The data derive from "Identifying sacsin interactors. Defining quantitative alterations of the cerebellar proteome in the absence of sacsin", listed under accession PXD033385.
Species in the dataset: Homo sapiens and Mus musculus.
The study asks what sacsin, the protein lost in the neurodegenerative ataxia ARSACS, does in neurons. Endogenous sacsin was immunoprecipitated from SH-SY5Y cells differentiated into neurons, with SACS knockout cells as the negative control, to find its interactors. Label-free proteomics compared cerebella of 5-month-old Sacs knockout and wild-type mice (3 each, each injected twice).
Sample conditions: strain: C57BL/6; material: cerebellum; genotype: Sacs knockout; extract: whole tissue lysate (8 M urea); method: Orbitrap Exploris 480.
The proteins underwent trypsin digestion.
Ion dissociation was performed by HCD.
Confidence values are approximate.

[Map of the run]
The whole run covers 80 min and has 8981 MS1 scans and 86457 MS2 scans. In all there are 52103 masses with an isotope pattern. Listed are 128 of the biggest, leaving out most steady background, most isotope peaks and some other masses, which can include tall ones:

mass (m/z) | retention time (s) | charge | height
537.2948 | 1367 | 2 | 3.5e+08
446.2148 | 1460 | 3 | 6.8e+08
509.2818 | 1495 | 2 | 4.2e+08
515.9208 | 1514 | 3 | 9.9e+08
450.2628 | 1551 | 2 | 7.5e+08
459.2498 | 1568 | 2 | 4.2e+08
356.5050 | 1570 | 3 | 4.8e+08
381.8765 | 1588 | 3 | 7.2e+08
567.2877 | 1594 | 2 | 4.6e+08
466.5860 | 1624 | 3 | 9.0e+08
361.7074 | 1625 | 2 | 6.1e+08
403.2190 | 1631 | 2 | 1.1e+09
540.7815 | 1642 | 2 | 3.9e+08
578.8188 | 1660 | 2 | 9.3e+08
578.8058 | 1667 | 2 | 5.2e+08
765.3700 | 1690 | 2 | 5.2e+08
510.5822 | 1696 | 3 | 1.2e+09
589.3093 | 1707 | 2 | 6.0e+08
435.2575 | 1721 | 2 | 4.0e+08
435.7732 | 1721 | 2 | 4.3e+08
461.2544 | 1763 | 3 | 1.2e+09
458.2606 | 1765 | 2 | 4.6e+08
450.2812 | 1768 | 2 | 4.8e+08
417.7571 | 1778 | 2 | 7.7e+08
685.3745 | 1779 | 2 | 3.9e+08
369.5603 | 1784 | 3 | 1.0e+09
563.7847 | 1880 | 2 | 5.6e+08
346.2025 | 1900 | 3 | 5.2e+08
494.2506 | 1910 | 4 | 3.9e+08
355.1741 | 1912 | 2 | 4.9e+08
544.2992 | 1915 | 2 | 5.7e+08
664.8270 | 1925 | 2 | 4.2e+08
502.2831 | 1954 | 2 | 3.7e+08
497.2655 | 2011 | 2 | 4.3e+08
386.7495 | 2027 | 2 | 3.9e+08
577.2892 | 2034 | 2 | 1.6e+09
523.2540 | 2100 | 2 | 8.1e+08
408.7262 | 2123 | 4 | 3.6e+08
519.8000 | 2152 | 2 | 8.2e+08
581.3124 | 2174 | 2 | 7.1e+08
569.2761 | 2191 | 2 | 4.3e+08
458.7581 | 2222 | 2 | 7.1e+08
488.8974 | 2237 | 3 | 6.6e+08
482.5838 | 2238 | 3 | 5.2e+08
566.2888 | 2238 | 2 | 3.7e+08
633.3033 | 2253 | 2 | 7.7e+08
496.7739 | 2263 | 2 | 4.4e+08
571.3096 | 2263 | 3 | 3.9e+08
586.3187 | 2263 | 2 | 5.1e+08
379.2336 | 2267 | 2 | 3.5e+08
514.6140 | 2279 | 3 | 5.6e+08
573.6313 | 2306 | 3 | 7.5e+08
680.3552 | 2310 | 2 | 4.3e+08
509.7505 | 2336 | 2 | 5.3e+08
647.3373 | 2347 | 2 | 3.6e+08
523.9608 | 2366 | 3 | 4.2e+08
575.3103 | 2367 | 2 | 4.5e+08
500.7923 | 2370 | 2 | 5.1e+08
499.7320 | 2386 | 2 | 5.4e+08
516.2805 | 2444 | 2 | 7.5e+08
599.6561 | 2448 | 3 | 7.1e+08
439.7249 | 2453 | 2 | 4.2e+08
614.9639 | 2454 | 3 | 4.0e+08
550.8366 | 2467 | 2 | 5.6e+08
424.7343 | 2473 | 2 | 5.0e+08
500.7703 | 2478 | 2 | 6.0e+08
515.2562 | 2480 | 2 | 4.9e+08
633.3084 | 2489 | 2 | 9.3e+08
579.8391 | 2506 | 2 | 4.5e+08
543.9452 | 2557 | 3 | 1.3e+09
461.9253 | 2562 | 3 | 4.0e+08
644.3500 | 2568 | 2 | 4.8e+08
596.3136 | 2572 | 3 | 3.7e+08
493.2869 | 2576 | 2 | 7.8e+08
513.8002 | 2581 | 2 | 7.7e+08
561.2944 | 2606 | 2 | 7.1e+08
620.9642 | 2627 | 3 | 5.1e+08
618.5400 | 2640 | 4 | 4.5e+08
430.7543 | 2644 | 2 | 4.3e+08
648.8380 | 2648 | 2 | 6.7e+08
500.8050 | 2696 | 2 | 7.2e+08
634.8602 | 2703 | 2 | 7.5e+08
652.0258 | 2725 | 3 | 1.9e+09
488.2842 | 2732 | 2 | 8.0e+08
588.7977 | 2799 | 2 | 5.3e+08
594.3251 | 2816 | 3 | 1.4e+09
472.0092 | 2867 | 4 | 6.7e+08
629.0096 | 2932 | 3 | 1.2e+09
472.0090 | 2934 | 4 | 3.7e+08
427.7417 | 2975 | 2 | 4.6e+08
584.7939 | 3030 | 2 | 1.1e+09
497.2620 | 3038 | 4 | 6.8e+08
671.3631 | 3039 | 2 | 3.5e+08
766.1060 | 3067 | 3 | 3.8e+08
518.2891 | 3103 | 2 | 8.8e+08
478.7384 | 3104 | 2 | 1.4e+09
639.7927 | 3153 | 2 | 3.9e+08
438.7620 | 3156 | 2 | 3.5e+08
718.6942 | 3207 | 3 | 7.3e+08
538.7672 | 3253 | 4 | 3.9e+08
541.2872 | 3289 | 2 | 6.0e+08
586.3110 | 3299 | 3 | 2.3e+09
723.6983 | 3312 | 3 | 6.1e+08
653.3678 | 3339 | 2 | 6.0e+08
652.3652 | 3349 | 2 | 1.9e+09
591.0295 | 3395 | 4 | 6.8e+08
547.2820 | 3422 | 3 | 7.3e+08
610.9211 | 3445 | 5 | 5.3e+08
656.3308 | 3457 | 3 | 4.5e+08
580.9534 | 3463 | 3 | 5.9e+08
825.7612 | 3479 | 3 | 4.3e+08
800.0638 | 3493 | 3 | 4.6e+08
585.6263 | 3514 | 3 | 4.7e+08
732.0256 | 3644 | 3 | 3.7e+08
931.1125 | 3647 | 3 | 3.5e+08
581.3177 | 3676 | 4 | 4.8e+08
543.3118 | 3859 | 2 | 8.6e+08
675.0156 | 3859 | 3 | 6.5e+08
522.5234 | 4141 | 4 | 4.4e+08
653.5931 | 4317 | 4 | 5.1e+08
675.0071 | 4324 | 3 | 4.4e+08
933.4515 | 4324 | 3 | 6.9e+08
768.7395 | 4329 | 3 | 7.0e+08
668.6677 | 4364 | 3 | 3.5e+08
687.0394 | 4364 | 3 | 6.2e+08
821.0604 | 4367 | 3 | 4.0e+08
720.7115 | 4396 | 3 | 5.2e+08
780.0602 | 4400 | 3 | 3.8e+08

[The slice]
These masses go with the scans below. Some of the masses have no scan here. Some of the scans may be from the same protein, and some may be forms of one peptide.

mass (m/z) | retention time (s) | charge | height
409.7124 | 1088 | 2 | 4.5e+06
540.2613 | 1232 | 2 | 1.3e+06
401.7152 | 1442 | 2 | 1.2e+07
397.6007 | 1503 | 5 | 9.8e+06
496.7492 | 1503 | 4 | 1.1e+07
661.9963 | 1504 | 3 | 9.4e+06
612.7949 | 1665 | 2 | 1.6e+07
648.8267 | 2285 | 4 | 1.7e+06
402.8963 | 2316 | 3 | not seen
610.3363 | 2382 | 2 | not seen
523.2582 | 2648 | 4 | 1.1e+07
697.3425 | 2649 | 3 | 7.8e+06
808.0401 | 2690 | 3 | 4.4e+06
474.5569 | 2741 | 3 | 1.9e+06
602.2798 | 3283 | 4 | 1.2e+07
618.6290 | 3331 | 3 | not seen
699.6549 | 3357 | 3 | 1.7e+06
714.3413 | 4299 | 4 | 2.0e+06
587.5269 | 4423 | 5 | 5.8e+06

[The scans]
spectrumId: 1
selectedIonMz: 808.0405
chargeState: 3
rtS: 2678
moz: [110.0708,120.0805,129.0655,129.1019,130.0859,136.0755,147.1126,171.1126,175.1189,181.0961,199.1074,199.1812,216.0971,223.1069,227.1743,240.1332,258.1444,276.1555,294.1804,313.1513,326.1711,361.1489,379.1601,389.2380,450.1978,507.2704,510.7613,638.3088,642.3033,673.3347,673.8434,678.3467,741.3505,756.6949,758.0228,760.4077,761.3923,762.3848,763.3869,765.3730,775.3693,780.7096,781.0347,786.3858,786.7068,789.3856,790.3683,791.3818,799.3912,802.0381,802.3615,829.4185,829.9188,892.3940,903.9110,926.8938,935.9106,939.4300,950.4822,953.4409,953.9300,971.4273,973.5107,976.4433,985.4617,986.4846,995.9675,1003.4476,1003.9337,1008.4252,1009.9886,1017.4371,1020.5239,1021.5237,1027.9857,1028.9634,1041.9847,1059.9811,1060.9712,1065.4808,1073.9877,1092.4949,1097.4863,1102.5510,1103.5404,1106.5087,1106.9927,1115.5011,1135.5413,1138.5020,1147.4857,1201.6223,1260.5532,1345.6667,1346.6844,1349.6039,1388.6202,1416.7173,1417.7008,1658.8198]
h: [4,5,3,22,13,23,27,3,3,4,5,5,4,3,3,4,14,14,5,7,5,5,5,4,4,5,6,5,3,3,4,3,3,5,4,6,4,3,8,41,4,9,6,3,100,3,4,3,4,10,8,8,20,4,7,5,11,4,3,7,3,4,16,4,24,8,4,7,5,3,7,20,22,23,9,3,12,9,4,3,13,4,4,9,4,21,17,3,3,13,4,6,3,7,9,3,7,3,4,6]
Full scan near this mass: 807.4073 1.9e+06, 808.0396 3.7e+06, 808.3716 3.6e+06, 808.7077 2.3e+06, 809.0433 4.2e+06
Ion assignments: 147.1126 y1; 276.1555 y2; 389.2380 y3; 507.2704 y8++; 678.3467 y11++; 892.3940 b15++; 935.9106 b16++; 1017.4371 b17++; 1073.9877 b18++; 1138.5020 b19++; 129.1019 y1-H2O; 130.0859 y1-NH3; 258.1444 y2-H2O; 926.8938 b16-H2O++; 1008.4252 b17-H2O++; 1065.4808 b18-NH3++; 786.7068 p-CH4SO+++; 802.0381 p-H2O+++; 802.3615 p-NH3+++; 120.0805 F immonium; 136.0755 Y immonium
Sequence: ASERAEM(+15.99)M(+15.99)ELNDRFASYIEK
Confidence: 0.90
Protein: Glial fibrillary acidic protein (Gfap, P03995)

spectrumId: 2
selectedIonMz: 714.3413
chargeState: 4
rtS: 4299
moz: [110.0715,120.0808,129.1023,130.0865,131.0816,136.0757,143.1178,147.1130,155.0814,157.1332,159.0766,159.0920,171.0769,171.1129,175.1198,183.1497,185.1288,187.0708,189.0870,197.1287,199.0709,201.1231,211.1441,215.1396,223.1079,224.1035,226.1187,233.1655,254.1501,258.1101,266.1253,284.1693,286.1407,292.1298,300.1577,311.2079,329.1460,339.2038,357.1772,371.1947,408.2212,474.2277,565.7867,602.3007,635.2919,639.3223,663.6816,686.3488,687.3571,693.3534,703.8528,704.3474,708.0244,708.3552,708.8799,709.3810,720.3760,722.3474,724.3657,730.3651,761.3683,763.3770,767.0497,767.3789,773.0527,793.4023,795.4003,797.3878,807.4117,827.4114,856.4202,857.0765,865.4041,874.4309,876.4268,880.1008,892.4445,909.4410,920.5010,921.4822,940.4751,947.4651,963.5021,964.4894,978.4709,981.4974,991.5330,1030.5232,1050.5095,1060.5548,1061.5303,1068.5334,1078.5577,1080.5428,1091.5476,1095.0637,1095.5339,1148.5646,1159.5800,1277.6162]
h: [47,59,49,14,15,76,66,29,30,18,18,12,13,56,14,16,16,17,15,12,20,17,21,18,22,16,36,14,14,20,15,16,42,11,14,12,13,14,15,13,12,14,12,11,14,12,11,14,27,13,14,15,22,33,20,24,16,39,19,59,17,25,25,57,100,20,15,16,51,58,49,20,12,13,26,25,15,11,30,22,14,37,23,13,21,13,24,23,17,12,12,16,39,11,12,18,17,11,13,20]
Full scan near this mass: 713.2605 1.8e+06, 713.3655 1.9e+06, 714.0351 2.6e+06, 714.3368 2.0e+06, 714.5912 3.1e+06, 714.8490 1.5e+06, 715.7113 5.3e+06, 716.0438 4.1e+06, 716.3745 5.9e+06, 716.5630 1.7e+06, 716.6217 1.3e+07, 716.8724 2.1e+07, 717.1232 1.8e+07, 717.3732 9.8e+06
Ion assignments: 175.1198 y1; 635.2919 y5; 763.3770 y6; 963.5021 y8; 1091.5476 y9; 1148.5646 y10; 1277.6162 y11; 639.3223 y11++; 602.3007 y15+++; 663.6816 y17+++; 1030.5232 y18++; 687.3571 y18+++; 1095.0637 y19++; 730.3651 y19+++; 773.0527 y20+++; 827.4114 y21+++; 856.4202 y22+++; 880.1008 y23+++; 565.7867 y10-H2O++; 199.0709 b2-H2O; 189.0870 a2; 329.1460 internal QEA; 136.0757 Y immonium
Sequence: ESASYQEALARLEEEGQSLKEEMAR
Confidence: 0.99
Protein: Glial fibrillary acidic protein (Gfap, P03995)

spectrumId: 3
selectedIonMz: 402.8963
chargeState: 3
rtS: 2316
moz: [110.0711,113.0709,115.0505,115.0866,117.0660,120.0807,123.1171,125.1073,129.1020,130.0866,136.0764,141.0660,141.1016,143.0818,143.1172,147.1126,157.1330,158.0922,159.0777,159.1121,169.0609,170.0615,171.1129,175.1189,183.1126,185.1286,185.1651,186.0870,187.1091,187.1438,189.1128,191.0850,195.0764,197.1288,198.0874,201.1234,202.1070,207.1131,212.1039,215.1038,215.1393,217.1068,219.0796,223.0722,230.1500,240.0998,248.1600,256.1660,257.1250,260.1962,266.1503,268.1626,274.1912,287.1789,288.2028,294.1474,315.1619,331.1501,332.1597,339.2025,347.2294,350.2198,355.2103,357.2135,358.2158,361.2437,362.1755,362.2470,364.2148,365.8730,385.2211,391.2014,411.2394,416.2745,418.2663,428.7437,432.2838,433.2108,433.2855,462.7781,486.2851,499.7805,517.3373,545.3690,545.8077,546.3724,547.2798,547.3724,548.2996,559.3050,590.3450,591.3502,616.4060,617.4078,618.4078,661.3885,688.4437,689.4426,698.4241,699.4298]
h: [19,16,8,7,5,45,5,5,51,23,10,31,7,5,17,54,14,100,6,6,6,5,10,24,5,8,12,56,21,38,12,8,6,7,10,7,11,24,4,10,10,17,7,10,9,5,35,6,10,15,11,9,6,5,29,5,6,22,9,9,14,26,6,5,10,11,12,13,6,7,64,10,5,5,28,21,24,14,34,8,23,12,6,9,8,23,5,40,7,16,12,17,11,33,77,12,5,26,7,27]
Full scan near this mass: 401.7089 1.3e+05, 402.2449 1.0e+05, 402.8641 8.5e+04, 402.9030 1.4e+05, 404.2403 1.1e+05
Ion assignments: 147.1126 y1; 248.1600 y2; 347.2294 y3; 418.2663 y4; 517.3373 y5; 661.3885 y7; 215.1393 b2; 362.1755 b3; 433.2108 b4; 129.1020 y1-H2O; 130.0866 y1-NH3; 230.1500 y2-H2O; 201.1234 y4-NH3++; 197.1288 b2-H2O; 187.1438 a2
Sequence: TLM(+15.99)ALGSVAVTK
Confidence: 0.99
Protein: Transgelin-3 (Tagln3, Q9R1Q8)

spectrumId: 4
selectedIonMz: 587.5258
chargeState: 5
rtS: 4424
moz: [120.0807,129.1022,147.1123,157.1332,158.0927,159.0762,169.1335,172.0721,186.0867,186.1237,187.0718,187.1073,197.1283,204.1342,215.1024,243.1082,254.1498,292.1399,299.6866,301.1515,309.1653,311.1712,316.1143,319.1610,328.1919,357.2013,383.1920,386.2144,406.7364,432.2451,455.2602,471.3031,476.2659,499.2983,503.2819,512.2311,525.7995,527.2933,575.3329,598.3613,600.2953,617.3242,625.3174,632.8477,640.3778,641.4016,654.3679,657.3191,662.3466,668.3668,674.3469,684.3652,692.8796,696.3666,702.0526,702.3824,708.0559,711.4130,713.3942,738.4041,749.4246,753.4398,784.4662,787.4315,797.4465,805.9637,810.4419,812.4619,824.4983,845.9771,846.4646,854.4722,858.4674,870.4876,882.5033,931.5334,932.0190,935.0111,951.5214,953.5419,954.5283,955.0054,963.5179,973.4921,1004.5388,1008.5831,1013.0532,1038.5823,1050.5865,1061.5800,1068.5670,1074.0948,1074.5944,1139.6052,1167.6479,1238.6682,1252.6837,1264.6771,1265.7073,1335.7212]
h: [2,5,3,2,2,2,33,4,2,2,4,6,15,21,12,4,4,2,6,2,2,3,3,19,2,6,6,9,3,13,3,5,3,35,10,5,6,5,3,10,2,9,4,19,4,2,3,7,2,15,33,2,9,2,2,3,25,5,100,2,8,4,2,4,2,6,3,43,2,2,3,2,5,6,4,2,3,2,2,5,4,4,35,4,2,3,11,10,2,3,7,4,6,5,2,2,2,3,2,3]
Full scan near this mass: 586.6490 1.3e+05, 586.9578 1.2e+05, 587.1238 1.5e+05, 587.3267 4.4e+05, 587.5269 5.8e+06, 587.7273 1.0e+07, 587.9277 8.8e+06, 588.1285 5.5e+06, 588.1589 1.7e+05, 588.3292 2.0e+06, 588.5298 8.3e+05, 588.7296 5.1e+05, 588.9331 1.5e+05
Ion assignments: 147.1123 y1; 204.1342 y2; 319.1610 y3; 432.2451 y4; 503.2819 y5; 617.3242 y6; 309.1653 y6++; 674.3469 y7; 787.4315 y8; 858.4674 y9; 973.4921 y10; 692.8796 y14++; 749.4246 y15++; 805.9637 y16++; 870.4876 y17++; 935.0111 y18++; 963.5179 y19++; 1013.0532 y20++; 1061.5800 y21++; 708.0559 y21+++; 158.0927 b3++; 386.2144 b4; 499.2983 b5; 598.3613 b6; 299.6866 b6++; 713.3942 b7; 357.2013 b7++; 812.4619 b8; 406.7364 b8++; 455.2602 b9++; 1008.5831 b10; 662.3466 b13++; 931.5334 b18++; 1038.5823 b20++; 1074.0948 b21++; 129.1022 y1-H2O; 186.1237 y2-H2O; 187.1073 y2-NH3; 301.1515 y3-H2O; 600.2953 y6-NH3; 657.3191 y7-NH3; 684.3652 y14-NH3++; 797.4465 y16-NH3++; 955.0054 y19-NH3++; 1004.5388 y20-NH3++; 1265.7073 y25-H2O++; 696.3666 b7-NH3; 471.3031 a5; 784.4662 a8; 159.0762 internal TG; 169.1335 internal VP-CO; 172.0721 internal GN; 186.0867 internal NA; 187.0718 internal GE; 197.1283 internal VP; 215.1024 internal VD; 243.1082 internal GNA; 254.1498 internal PVG; 316.1143 internal GEE; 383.1920 internal PVGE; 512.2311 internal PVGEE; 625.3174 internal PVGEEL; 1074.5944 b21++ iso1
Sequence: RTGAIVDVPVGEELLGRVVDALGNAIDGK
Confidence: 0.99
Protein: ATP synthase F(1) complex subunit alpha, mitochondrial (Atp5f1a, Q03265)

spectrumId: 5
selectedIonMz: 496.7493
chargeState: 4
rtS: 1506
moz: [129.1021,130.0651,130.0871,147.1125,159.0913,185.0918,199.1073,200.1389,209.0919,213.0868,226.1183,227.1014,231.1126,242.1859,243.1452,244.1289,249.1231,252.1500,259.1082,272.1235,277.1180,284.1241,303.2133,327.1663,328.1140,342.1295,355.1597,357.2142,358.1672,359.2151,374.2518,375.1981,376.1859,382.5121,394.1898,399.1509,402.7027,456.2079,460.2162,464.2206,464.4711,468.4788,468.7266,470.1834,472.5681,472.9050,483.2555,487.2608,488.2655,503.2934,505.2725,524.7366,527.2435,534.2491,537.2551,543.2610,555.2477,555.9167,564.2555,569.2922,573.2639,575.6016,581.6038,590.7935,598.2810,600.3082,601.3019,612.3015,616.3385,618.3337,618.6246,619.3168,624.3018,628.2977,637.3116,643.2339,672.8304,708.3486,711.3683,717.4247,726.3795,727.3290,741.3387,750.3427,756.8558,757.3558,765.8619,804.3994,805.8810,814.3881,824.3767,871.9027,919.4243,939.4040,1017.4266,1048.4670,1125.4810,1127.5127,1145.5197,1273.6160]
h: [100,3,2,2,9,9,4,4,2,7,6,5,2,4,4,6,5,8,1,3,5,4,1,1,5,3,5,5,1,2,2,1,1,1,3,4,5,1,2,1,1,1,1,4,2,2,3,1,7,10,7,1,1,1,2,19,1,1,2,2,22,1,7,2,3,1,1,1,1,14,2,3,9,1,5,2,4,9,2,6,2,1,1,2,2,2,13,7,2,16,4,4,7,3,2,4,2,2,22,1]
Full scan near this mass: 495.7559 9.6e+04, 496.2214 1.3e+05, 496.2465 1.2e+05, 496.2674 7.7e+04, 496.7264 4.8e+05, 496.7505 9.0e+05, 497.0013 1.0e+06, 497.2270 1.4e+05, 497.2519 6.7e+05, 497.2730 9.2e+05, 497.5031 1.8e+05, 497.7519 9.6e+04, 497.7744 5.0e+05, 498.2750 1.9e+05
Ion assignments: 147.1125 y1; 374.2518 y3; 503.2934 y4; 252.1500 y4++; 804.3994 y6; 402.7027 y6++; 919.4243 y7; 460.2162 y7++; 1048.4670 y8; 524.7366 y8++; 1145.5197 y9; 573.2639 y9++; 382.5121 y9+++; 1273.6160 y10; 637.3116 y10++; 672.8304 y11++; 708.3486 y12++; 472.5681 y12+++; 765.8619 y13++; 814.3881 y14++; 543.2610 y14+++; 871.9027 y15++; 581.6038 y15+++; 624.3018 y16+++; 468.4788 y16++++; 242.1859 b2; 357.2142 b3; 569.2922 b5; 711.3683 b7; 590.7935 b11++; 129.1021 y1-H2O; 130.0871 y1-NH3; 200.1389 y2-H2O; 243.1452 y4-H2O++; 600.3082 y5-H2O; 394.1898 y6-NH3++; 1127.5127 y9-H2O; 564.2555 y9-H2O++; 756.8558 y13-H2O++; 757.3558 y13-NH3++; 185.0918 internal DP-CO; 199.1073 internal PE-CO; 209.0919 internal PE-H2O; 213.0868 internal DP; 227.1014 internal PE; 244.1289 internal KD; 284.1241 internal PDA; 328.1140 internal DPD; 342.1295 internal PED; 355.1597 internal PDAA; 399.1509 internal DPDA; 456.2079 internal KDPD; 483.2555 internal PDAAK; 643.2339 internal PEDWD; 159.0913 W immonium; 468.7266 y16++++ iso1; 472.9050 y12+++ iso1
Sequence: IKDPDAAKPEDWDERAK
Confidence: 0.99
Protein: Calreticulin (Calr, P14211)

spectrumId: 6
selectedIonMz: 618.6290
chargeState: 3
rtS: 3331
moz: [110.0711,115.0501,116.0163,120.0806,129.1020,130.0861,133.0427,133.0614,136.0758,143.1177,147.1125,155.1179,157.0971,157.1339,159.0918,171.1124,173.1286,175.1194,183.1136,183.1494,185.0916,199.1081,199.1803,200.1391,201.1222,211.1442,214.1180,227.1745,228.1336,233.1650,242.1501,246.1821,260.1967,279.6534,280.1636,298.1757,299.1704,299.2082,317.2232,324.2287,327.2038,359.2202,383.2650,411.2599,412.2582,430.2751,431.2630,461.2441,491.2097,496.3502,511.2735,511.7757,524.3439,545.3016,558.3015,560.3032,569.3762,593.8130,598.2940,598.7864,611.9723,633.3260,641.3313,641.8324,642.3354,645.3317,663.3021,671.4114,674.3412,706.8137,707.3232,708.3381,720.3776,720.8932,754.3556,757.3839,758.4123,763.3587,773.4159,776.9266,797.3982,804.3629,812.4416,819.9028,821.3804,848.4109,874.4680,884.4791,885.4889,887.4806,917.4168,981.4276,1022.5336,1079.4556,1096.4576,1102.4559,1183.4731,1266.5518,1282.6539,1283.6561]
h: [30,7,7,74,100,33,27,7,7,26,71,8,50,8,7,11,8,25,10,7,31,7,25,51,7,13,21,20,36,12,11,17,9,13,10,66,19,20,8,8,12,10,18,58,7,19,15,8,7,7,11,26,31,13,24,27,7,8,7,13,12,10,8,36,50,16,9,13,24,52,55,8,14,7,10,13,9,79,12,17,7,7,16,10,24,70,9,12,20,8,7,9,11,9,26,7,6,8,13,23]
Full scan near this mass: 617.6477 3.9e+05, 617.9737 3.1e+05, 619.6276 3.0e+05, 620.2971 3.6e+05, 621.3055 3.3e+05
Ion assignments: 147.1125 y1; 246.1821 y2; 431.2630 y4; 560.3032 y5; 821.3804 y7; 491.2097 y8++; 1183.4731 y10; 185.0916 b2; 298.1757 b3; 411.2599 b4; 524.3439 b5; 671.4114 b6; 129.1020 y1-H2O; 130.0861 y1-NH3; 299.2082 y3-H2O; 757.3839 y7-CH4SO; 804.3629 y7-NH3; 917.4168 y8-CH4SO; 280.1636 b3-H2O; 157.0971 a2; 383.2650 a4; 496.3502 a5; 324.2287 internal PLI; 120.0806 F immonium; 133.0427 C(cam) immonium
Sequence: SPLIIFSDC(+57.02)NM(+15.99)ENAVK
Confidence: 0.99
Protein: 4-trimethylaminobutyraldehyde dehydrogenase (Aldh9a1, Q9JLJ2)

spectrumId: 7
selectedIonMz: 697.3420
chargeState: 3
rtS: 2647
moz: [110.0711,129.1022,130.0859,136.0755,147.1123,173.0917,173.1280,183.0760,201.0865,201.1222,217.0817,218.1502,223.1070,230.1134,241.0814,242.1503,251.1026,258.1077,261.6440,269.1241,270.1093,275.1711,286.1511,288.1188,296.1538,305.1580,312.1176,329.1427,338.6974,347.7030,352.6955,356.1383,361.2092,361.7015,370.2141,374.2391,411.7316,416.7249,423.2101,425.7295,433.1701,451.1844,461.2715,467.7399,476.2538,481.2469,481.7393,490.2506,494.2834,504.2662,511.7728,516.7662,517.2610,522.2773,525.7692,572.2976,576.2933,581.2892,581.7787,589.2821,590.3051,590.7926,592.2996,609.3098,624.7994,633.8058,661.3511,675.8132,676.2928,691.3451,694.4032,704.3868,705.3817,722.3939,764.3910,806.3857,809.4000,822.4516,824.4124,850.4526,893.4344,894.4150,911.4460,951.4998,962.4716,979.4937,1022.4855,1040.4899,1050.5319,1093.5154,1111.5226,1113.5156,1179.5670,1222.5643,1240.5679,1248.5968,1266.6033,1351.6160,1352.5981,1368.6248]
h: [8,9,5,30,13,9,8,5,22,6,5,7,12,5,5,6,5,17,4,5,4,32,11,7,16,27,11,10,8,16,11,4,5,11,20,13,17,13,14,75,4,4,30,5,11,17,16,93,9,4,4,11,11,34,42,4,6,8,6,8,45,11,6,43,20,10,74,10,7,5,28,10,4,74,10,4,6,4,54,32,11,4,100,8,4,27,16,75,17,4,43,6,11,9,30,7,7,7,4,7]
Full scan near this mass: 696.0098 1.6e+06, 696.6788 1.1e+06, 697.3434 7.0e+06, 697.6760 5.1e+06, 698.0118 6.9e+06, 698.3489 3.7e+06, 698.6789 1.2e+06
Ion assignments: 147.1123 y1; 218.1502 y2; 275.1711 y3; 374.2391 y4; 461.2715 y5; 661.3511 y7; 824.4124 y8; 911.4460 y9; 1040.4899 y10; 1111.5226 y11; 1240.5679 y12; 1368.6248 y13; 286.1511 b2; 423.2101 b3; 522.2773 b4; 261.6440 b4++; 609.3098 b5; 305.1580 b5++; 722.3939 b6; 361.7015 b6++; 850.4526 b7; 425.7295 b7++; 979.4937 b8; 490.2506 b8++; 1050.5319 b9; 525.7692 b9++; 1179.5670 b10; 1266.6033 b11; 633.8058 b11++; 129.1022 y1-H2O; 130.0859 y1-NH3; 201.1222 y2-NH3; 572.2976 y6-H2O; 893.4344 y9-H2O; 894.4150 y9-NH3; 1022.4855 y10-H2O; 1093.5154 y11-H2O; 1222.5643 y12-H2O; 675.8132 y13-H2O++; 269.1241 b2-NH3; 504.2662 b4-H2O; 296.1538 b5-H2O++; 704.3868 b6-H2O; 352.6955 b6-H2O++; 416.7249 b7-H2O++; 962.4716 b8-NH3; 481.2469 b8-H2O++; 481.7393 b8-NH3++; 516.7662 b9-H2O++; 517.2610 b9-NH3++; 581.2892 b10-H2O++; 581.7787 b10-NH3++; 1248.5968 b11-H2O; 624.7994 b11-H2O++; 494.2834 a4; 694.4032 a6; 822.4516 a7; 951.4998 a8; 691.3451 p-H2O+++; 173.0917 internal EA-CO; 183.0760 internal EA-H2O; 201.0865 internal EA; 217.0817 internal ES; 223.1070 internal SY-CO; 230.1134 internal QE-CO; 242.1503 internal IQ; 251.1026 internal SY; 258.1077 internal QE; 270.1093 internal AES-H2O; 288.1188 internal AES; 329.1427 internal QEA; 451.1844 internal AESY; 110.0711 H immonium; 136.0755 Y immonium
Sequence: ERHVSIQEAESYAESVGAK
Confidence: 0.99
Protein: Ras-related protein Rab-21 (Rab21, P35282)

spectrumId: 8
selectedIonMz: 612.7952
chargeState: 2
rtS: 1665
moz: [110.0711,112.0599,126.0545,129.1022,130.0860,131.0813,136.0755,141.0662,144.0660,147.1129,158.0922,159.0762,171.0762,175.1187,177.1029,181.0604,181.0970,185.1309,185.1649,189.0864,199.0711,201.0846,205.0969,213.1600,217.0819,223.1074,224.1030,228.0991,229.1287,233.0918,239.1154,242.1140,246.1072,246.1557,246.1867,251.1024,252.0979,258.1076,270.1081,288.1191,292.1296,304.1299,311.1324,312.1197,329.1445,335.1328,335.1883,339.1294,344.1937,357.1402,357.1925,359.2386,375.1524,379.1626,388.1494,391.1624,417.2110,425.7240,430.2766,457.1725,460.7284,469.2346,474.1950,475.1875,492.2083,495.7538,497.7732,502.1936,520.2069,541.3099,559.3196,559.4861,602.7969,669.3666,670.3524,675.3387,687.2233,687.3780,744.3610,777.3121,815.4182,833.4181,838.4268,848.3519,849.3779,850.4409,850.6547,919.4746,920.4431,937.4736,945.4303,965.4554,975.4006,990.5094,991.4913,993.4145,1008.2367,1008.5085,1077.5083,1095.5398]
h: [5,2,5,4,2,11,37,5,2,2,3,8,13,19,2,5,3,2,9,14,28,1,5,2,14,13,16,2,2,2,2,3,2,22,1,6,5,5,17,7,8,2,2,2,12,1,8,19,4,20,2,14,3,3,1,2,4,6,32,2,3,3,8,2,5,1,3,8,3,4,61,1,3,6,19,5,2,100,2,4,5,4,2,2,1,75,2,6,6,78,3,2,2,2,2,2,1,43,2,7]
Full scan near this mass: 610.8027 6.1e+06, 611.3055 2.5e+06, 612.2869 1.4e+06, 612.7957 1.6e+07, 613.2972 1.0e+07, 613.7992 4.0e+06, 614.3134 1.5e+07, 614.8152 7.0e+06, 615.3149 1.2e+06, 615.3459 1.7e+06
Ion assignments: 175.1187 y1; 246.1557 y2; 359.2386 y3; 430.2766 y4; 559.3196 y5; 687.3780 y6; 344.1937 y6++; 850.4409 y7; 425.7240 y7++; 937.4736 y8; 1008.5085 y9; 1095.5398 y10; 217.0819 b2; 288.1191 b3; 375.1524 b4; 158.0922 y1-NH3; 229.1287 y2-NH3; 541.3099 y5-H2O; 669.3666 y6-H2O; 670.3524 y6-NH3; 335.1883 y6-H2O++; 833.4181 y7-NH3; 417.2110 y7-NH3++; 920.4431 y8-NH3; 460.7284 y8-NH3++; 991.4913 y9-NH3; 495.7538 y9-H2O++; 199.0711 b2-H2O; 270.1081 b3-H2O; 357.1402 b4-H2O; 520.2069 b5-H2O; 189.0864 a2; 131.0813 internal SA-CO; 141.0662 internal SA-H2O; 159.0762 internal SA; 201.0846 internal EA; 223.1074 internal SY-CO; 228.0991 internal SAS-H2O; 233.0918 internal SY-H2O; 246.1072 internal SAS; 251.1024 internal SY; 258.1076 internal QE; 292.1296 internal YQ; 311.1324 internal QEA-H2O; 329.1445 internal QEA; 379.1626 internal SYQ; 492.2083 internal YQEA; 136.0755 Y immonium
Sequence: ESASYQEALAR
Confidence: 0.99
Protein: Glial fibrillary acidic protein (Gfap, P03995)

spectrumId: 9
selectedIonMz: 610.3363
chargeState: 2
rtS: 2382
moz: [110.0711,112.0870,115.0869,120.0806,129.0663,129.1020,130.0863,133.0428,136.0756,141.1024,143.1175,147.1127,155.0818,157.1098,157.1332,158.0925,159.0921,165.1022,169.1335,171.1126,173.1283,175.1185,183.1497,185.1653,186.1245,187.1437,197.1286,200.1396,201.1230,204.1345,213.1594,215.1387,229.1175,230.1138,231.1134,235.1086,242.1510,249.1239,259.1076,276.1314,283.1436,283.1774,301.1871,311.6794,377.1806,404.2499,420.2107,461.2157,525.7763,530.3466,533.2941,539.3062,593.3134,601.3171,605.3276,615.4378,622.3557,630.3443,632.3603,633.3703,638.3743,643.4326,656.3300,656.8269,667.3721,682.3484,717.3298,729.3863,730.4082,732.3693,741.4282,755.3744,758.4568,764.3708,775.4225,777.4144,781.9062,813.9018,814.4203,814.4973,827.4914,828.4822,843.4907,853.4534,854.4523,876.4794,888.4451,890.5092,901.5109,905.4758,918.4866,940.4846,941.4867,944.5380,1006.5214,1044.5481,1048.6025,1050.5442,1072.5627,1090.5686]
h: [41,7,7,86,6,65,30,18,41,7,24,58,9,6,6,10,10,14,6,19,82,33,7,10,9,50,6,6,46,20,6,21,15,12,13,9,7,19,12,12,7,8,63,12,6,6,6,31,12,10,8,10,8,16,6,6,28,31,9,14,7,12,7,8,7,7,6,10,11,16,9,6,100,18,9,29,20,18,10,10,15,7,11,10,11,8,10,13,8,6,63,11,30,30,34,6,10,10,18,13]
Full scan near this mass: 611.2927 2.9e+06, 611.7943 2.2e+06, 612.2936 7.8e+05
Ion assignments: 147.1127 y1; 204.1345 y2; 301.1871 y3; 461.2157 y4; 530.3466 b4; 643.4326 b5; 758.4568 b6; 918.4866 b7; 1072.5627 b9; 129.1020 y1-H2O; 130.0863 y1-NH3; 186.1245 y2-H2O; 283.1774 y3-H2O; 1044.5481 y9-H2O; 741.4282 b6-NH3; 615.4378 a5; 112.0870 R-NH3 immonium; 120.0806 F immonium; 133.0428 C(cam) immonium
Sequence: RLIFIDC(+57.02)PGK as its M+1 isotope
Confidence: 0.99
Protein: Neurofibromin (Nf1, Q04690)

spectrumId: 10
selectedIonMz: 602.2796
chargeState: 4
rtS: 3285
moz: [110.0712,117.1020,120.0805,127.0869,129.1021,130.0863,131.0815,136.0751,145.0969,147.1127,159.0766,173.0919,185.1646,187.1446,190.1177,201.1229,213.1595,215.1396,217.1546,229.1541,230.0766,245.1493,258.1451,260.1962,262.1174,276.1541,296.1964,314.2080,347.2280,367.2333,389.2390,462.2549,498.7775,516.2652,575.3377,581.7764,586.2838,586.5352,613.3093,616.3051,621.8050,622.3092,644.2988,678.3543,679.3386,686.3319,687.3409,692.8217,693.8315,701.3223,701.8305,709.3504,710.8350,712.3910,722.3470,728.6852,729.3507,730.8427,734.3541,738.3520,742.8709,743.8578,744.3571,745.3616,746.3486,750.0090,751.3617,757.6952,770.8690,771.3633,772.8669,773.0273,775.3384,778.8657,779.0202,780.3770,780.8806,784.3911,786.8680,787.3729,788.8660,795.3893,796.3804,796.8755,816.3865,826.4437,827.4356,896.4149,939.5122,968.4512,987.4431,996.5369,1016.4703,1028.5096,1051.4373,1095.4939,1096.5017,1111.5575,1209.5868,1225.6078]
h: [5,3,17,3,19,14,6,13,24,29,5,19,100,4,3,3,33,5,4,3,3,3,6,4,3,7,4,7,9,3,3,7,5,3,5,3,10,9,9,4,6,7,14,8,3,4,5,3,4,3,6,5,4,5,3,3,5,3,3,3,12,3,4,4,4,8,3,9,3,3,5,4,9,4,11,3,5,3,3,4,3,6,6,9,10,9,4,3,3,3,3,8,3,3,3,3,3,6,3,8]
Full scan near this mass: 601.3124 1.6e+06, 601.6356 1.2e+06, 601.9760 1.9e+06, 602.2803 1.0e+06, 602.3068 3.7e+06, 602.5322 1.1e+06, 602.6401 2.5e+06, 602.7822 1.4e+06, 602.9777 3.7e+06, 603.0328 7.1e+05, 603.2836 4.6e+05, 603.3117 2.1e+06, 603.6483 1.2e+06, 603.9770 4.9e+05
Against scan 1, this peptide measures about 16.01 Da lighter. Shared peaks include that scan's y1, y2, y3 and y11++.
Ion assignments: 147.1127 y1; 276.1541 y2; 389.2390 y3; 621.8050 y10++; 678.3543 y11++; 742.8709 y12++; 816.3865 y13++; 750.0090 y18+++; 779.0202 y19+++; 159.0766 b2; 644.2988 b6; 775.3384 b7; 129.1021 y1-H2O; 130.0863 y1-NH3; 258.1451 y2-H2O; 622.3092 y5-NH3; 734.3541 y12-NH3++; 784.3911 y13-CH4SO++; 131.0815 a2; 616.3051 a6; 586.2838 p-CH4SO++++; 120.0805 F immonium; 136.0751 Y immonium; 586.5352 p-CH4SO++++ iso1
Sequence: ASERAEMM(+15.99)ELNDRFASYIEK
Confidence: 0.95
Protein: Glial fibrillary acidic protein (Gfap, P03995)

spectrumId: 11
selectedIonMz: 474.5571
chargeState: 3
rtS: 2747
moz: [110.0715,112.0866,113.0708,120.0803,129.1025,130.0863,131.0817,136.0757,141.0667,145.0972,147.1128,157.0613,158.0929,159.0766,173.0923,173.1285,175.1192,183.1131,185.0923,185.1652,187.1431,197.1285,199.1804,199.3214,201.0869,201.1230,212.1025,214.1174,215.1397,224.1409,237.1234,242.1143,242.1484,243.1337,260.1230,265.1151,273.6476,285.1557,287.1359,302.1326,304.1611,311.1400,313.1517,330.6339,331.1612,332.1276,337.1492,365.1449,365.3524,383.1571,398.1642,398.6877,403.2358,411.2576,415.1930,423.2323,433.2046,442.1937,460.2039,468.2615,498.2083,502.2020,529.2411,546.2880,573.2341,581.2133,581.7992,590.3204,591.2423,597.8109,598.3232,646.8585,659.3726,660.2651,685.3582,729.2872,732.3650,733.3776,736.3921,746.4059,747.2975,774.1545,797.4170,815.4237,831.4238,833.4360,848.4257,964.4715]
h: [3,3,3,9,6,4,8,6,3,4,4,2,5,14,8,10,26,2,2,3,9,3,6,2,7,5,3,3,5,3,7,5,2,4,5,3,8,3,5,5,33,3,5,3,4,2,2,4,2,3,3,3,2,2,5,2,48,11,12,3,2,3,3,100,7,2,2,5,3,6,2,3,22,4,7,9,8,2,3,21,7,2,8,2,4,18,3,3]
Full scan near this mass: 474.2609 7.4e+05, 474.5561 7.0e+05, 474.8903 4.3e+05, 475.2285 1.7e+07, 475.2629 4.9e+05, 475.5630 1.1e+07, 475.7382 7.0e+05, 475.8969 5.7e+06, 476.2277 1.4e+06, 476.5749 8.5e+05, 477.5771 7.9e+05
Ion assignments: none
Sequence: no peptide assigned

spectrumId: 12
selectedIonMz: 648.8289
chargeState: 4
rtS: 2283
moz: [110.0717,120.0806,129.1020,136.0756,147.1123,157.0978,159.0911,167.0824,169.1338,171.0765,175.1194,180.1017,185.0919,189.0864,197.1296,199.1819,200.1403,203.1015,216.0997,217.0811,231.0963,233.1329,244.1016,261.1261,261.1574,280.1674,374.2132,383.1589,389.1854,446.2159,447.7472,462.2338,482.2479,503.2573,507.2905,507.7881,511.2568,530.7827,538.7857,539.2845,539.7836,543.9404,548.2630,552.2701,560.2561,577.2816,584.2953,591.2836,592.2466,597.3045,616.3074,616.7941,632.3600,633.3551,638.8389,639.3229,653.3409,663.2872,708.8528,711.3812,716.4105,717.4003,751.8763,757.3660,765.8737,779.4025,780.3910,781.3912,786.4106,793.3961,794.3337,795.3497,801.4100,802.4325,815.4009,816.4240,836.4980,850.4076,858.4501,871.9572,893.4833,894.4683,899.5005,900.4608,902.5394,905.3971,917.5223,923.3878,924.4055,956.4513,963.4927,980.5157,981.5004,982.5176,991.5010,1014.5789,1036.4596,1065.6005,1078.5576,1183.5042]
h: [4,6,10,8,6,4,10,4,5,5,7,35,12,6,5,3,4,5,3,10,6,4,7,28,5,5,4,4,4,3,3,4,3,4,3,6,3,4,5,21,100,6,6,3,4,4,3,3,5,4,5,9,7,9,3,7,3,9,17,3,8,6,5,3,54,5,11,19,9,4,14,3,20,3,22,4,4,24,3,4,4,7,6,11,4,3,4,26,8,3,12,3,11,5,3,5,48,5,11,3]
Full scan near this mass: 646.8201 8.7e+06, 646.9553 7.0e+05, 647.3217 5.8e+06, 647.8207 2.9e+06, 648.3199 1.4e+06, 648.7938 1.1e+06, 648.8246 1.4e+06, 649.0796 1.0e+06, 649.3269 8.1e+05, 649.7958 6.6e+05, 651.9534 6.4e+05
Ion assignments: 147.1123 y1; 261.1574 y2; 793.3961 y7; 850.4076 y8; 963.4927 y9; 482.2479 y9++; 577.2816 b5; 616.3074 b10++; 708.8528 b12++; 765.8737 b13++; 815.4009 b14++; 543.9404 b14+++; 871.9572 b15++; 900.4608 b16++; 129.1020 y1-H2O; 663.2872 y6-NH3; 786.4106 y8-CH4SO; 899.5005 y9-CH4SO; 560.2561 b5-NH3; 757.3660 b13-NH3++; 389.1854 internal LQM(+15.99); 120.0806 F immonium
Sequence: RGFSEEQLRQGQNVIGLQM(+15.99)GSNK
Confidence: 0.90
Protein: Transgelin-3 (Tagln3, Q9R1Q8)

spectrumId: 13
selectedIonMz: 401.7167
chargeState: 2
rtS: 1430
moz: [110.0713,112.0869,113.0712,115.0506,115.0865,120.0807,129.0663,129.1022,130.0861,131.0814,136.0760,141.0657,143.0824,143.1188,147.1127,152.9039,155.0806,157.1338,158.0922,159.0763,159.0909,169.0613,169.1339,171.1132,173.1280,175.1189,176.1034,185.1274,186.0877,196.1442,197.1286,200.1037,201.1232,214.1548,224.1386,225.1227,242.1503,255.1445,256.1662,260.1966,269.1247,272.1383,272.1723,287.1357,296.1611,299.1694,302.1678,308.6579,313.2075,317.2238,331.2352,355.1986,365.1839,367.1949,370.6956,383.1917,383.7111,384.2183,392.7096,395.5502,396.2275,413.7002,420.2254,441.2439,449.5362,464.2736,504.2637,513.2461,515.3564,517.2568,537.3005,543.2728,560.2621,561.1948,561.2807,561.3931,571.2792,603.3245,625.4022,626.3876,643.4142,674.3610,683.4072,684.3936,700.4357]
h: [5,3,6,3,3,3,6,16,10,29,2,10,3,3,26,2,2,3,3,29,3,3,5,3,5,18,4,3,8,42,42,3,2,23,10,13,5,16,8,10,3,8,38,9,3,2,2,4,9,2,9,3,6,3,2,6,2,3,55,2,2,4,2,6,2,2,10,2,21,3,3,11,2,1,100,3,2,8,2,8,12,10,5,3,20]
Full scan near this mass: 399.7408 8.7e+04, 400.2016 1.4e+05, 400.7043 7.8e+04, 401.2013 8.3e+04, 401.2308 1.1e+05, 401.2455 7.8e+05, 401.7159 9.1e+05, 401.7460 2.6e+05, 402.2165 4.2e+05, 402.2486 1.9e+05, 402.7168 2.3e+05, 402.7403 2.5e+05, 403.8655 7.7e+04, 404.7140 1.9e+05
Ion assignments: 175.1189 y1; 272.1723 y2; 504.2637 y4; 561.2807 y5; 674.3610 y6; 242.1503 b2; 299.1694 b3; 158.0922 y1-NH3; 255.1445 y2-NH3; 543.2728 y5-H2O; 272.1383 y5-H2O++; 224.1386 b2-H2O; 225.1227 b2-NH3; 383.1917 b4-NH3; 513.2461 b5-H2O; 214.1548 a2; 392.7096 p-H2O++; 131.0814 internal GT-CO; 141.0657 internal GT-H2O; 143.1188 internal LG-CO; 159.0763 internal GT; 171.1132 internal LG; 112.0869 R-NH3 immonium
Sequence: QLGTMPR
Confidence: 0.95
Protein: Glial fibrillary acidic protein (Gfap, P03995)

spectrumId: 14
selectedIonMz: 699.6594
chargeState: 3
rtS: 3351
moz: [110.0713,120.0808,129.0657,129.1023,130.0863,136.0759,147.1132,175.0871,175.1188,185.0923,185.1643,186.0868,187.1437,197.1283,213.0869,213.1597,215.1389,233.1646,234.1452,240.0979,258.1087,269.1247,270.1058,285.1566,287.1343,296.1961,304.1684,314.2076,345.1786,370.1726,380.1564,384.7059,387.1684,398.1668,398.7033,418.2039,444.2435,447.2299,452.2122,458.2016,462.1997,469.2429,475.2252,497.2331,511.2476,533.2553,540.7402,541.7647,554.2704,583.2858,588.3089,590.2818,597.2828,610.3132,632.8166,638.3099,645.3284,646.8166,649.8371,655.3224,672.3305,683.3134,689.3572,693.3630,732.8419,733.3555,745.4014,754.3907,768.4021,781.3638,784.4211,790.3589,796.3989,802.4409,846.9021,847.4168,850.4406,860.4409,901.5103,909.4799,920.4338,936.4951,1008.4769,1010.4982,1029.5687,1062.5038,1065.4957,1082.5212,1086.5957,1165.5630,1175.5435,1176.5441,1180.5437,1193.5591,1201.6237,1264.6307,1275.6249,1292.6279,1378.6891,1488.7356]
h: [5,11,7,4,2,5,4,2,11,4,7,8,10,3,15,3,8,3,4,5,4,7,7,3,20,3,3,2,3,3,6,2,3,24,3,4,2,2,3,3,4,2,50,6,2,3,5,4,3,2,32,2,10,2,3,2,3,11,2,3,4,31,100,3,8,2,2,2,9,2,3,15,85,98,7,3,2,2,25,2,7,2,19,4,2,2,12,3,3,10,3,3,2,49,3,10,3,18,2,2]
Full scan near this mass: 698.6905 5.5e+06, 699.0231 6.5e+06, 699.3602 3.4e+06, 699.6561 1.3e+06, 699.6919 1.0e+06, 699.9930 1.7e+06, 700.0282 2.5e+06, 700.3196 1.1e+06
Ion assignments: 147.1132 y1; 234.1452 y2; 1292.6279 y10; 646.8166 y10++; 732.8419 y12++; 790.3589 y13++; 846.9021 y14++; 920.4338 y15++; 258.1087 b2; 129.1023 y1-H2O; 130.0863 y1-NH3; 345.1786 y3-H2O; 444.2435 y4-H2O; 1275.6249 y10-NH3; 638.3099 y10-NH3++; 781.3638 y13-H2O++; 240.0979 b2-H2O; 387.1684 b3-H2O; 120.0808 F immonium
Sequence: EQFLDGDAWTNRW(+15.99)VESK
Confidence: 0.20
Next best: EQFLDGDAW(+15.99)TNRWVESK 0.15; anything else 0.65
These differ only in where the modification sits.
Protein: Calreticulin (Calr, P14211), if the peptide is right

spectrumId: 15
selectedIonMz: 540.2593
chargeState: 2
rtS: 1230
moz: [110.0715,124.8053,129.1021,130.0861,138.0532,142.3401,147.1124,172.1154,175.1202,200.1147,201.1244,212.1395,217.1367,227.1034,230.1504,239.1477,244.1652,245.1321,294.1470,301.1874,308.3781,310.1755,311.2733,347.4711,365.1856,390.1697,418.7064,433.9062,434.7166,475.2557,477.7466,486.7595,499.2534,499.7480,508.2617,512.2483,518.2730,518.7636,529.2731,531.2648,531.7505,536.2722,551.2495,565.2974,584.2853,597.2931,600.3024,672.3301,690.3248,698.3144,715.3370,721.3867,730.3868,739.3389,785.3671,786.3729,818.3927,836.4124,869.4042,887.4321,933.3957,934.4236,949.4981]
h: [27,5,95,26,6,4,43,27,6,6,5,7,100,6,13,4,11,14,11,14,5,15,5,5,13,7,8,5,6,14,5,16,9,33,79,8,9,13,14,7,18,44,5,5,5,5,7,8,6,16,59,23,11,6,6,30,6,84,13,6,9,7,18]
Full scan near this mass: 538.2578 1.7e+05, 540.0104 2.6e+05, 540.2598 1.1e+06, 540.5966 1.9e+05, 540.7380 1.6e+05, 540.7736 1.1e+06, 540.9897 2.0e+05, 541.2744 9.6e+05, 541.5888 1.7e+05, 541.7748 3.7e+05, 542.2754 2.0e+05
Ion assignments: 147.1124 y1; 294.1470 y2; 365.1856 y3; 551.2495 y5; 200.1147 b1; 529.2731 b4; 600.3024 b5; 715.3370 b6; 786.3729 b7; 129.1021 y1-H2O; 130.0861 y1-NH3; 230.1504 y2-CH4SO; 301.1874 y3-CH4SO; 512.2483 b4-NH3; 698.3144 b6-NH3; 508.2617 p-CH4SO++; 531.7505 p-NH3++
Sequence: (+43.01)-RLTDADAM(+15.99)K
Confidence: 0.80
Next best: anything else 0.20
Protein: ATP synthase F(1) complex subunit alpha, mitochondrial (Atp5f1a, Q03265), if the peptide is right

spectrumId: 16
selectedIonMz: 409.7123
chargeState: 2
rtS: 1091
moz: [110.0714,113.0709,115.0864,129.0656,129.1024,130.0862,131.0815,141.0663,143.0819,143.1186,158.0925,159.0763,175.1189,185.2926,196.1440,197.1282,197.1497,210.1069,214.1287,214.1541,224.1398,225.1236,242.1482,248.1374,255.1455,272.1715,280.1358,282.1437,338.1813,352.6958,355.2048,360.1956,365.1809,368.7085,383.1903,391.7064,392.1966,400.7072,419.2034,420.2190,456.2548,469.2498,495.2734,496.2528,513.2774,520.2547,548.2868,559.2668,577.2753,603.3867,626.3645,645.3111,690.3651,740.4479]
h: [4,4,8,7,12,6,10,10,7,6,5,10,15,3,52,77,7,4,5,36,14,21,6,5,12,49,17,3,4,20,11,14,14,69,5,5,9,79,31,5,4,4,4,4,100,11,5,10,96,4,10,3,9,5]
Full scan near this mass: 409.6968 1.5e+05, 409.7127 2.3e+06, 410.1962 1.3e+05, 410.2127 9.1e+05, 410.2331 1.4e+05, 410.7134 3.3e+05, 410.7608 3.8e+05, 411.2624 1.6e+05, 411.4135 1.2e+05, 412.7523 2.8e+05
Relative to scan 13, the neutral mass is about 15.99 Da heavier. Shared peaks include that scan's b2, y1 and y2. Moved by the same mass: scan 13's y4 to 520.2547, y5 to 577.2753, y6 to 690.3651.
Ion assignments: 175.1189 y1; 272.1715 y2; 419.2034 y3; 520.2547 y4; 577.2753 y5; 690.3651 y6; 242.1482 b2; 158.0925 y1-NH3; 255.1455 y2-NH3; 456.2548 y4-CH4SO; 513.2774 y5-CH4SO; 559.2668 y5-H2O; 280.1358 y5-H2O++; 626.3645 y6-CH4SO; 224.1398 b2-H2O; 225.1236 b2-NH3; 282.1437 b3-NH3; 383.1903 b4-NH3; 214.1541 a2; 400.7072 p-H2O++; 131.0815 internal GT-CO; 141.0663 internal GT-H2O; 159.0763 internal GT
Sequence: QLGTM(+15.99)PR
Confidence: 0.99
Protein: Glial fibrillary acidic protein (Gfap, P03995)

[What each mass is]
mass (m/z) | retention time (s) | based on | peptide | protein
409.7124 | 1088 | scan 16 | QLGTM(+15.99)PR | Gfap
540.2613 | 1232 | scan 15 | (+43.01)-RLTDADAM(+15.99)K (uncertain) | Atp5f1a, if the peptide is right
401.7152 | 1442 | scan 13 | QLGTMPR | Gfap
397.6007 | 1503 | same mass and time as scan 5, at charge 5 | IKDPDAAKPEDWDERAK | Calr
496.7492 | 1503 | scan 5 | IKDPDAAKPEDWDERAK | Calr
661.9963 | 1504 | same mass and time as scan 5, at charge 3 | IKDPDAAKPEDWDERAK | Calr
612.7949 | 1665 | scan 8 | ESASYQEALAR | Gfap
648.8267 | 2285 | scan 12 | RGFSEEQLRQGQNVIGLQM(+15.99)GSNK | Tagln3
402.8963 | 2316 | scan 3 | TLM(+15.99)ALGSVAVTK | Tagln3
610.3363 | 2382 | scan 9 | RLIFIDC(+57.02)PGK as its M+1 isotope | Nf1
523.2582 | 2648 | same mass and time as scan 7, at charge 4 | ERHVSIQEAESYAESVGAK | Rab21
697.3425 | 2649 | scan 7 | ERHVSIQEAESYAESVGAK | Rab21
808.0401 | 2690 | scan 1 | ASERAEM(+15.99)M(+15.99)ELNDRFASYIEK | Gfap
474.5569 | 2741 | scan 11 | unknown | -
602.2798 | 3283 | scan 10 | ASERAEMM(+15.99)ELNDRFASYIEK | Gfap
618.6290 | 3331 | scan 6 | SPLIIFSDC(+57.02)NM(+15.99)ENAVK | Aldh9a1
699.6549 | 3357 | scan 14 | EQFLDGDAWTNRW(+15.99)VESK (only a guess) | Calr, if the peptide is right
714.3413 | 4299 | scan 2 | ESASYQEALARLEEEGQSLKEEMAR | Gfap
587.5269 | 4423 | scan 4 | RTGAIVDVPVGEELLGRVVDALGNAIDGK | Atp5f1a

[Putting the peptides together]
- Scans 1, 2, 8, 10, 13 and 16: 4 peptides of Glial fibrillary acidic protein (Gfap, P03995). These scans cover residues 27-33, 64-83 and 317-341 of its 430 residues.
- Scans 3 and 12: 2 peptides of Transgelin-3 (Tagln3, Q9R1Q8). These scans cover residues 128-139 and 160-182 of its 199 residues.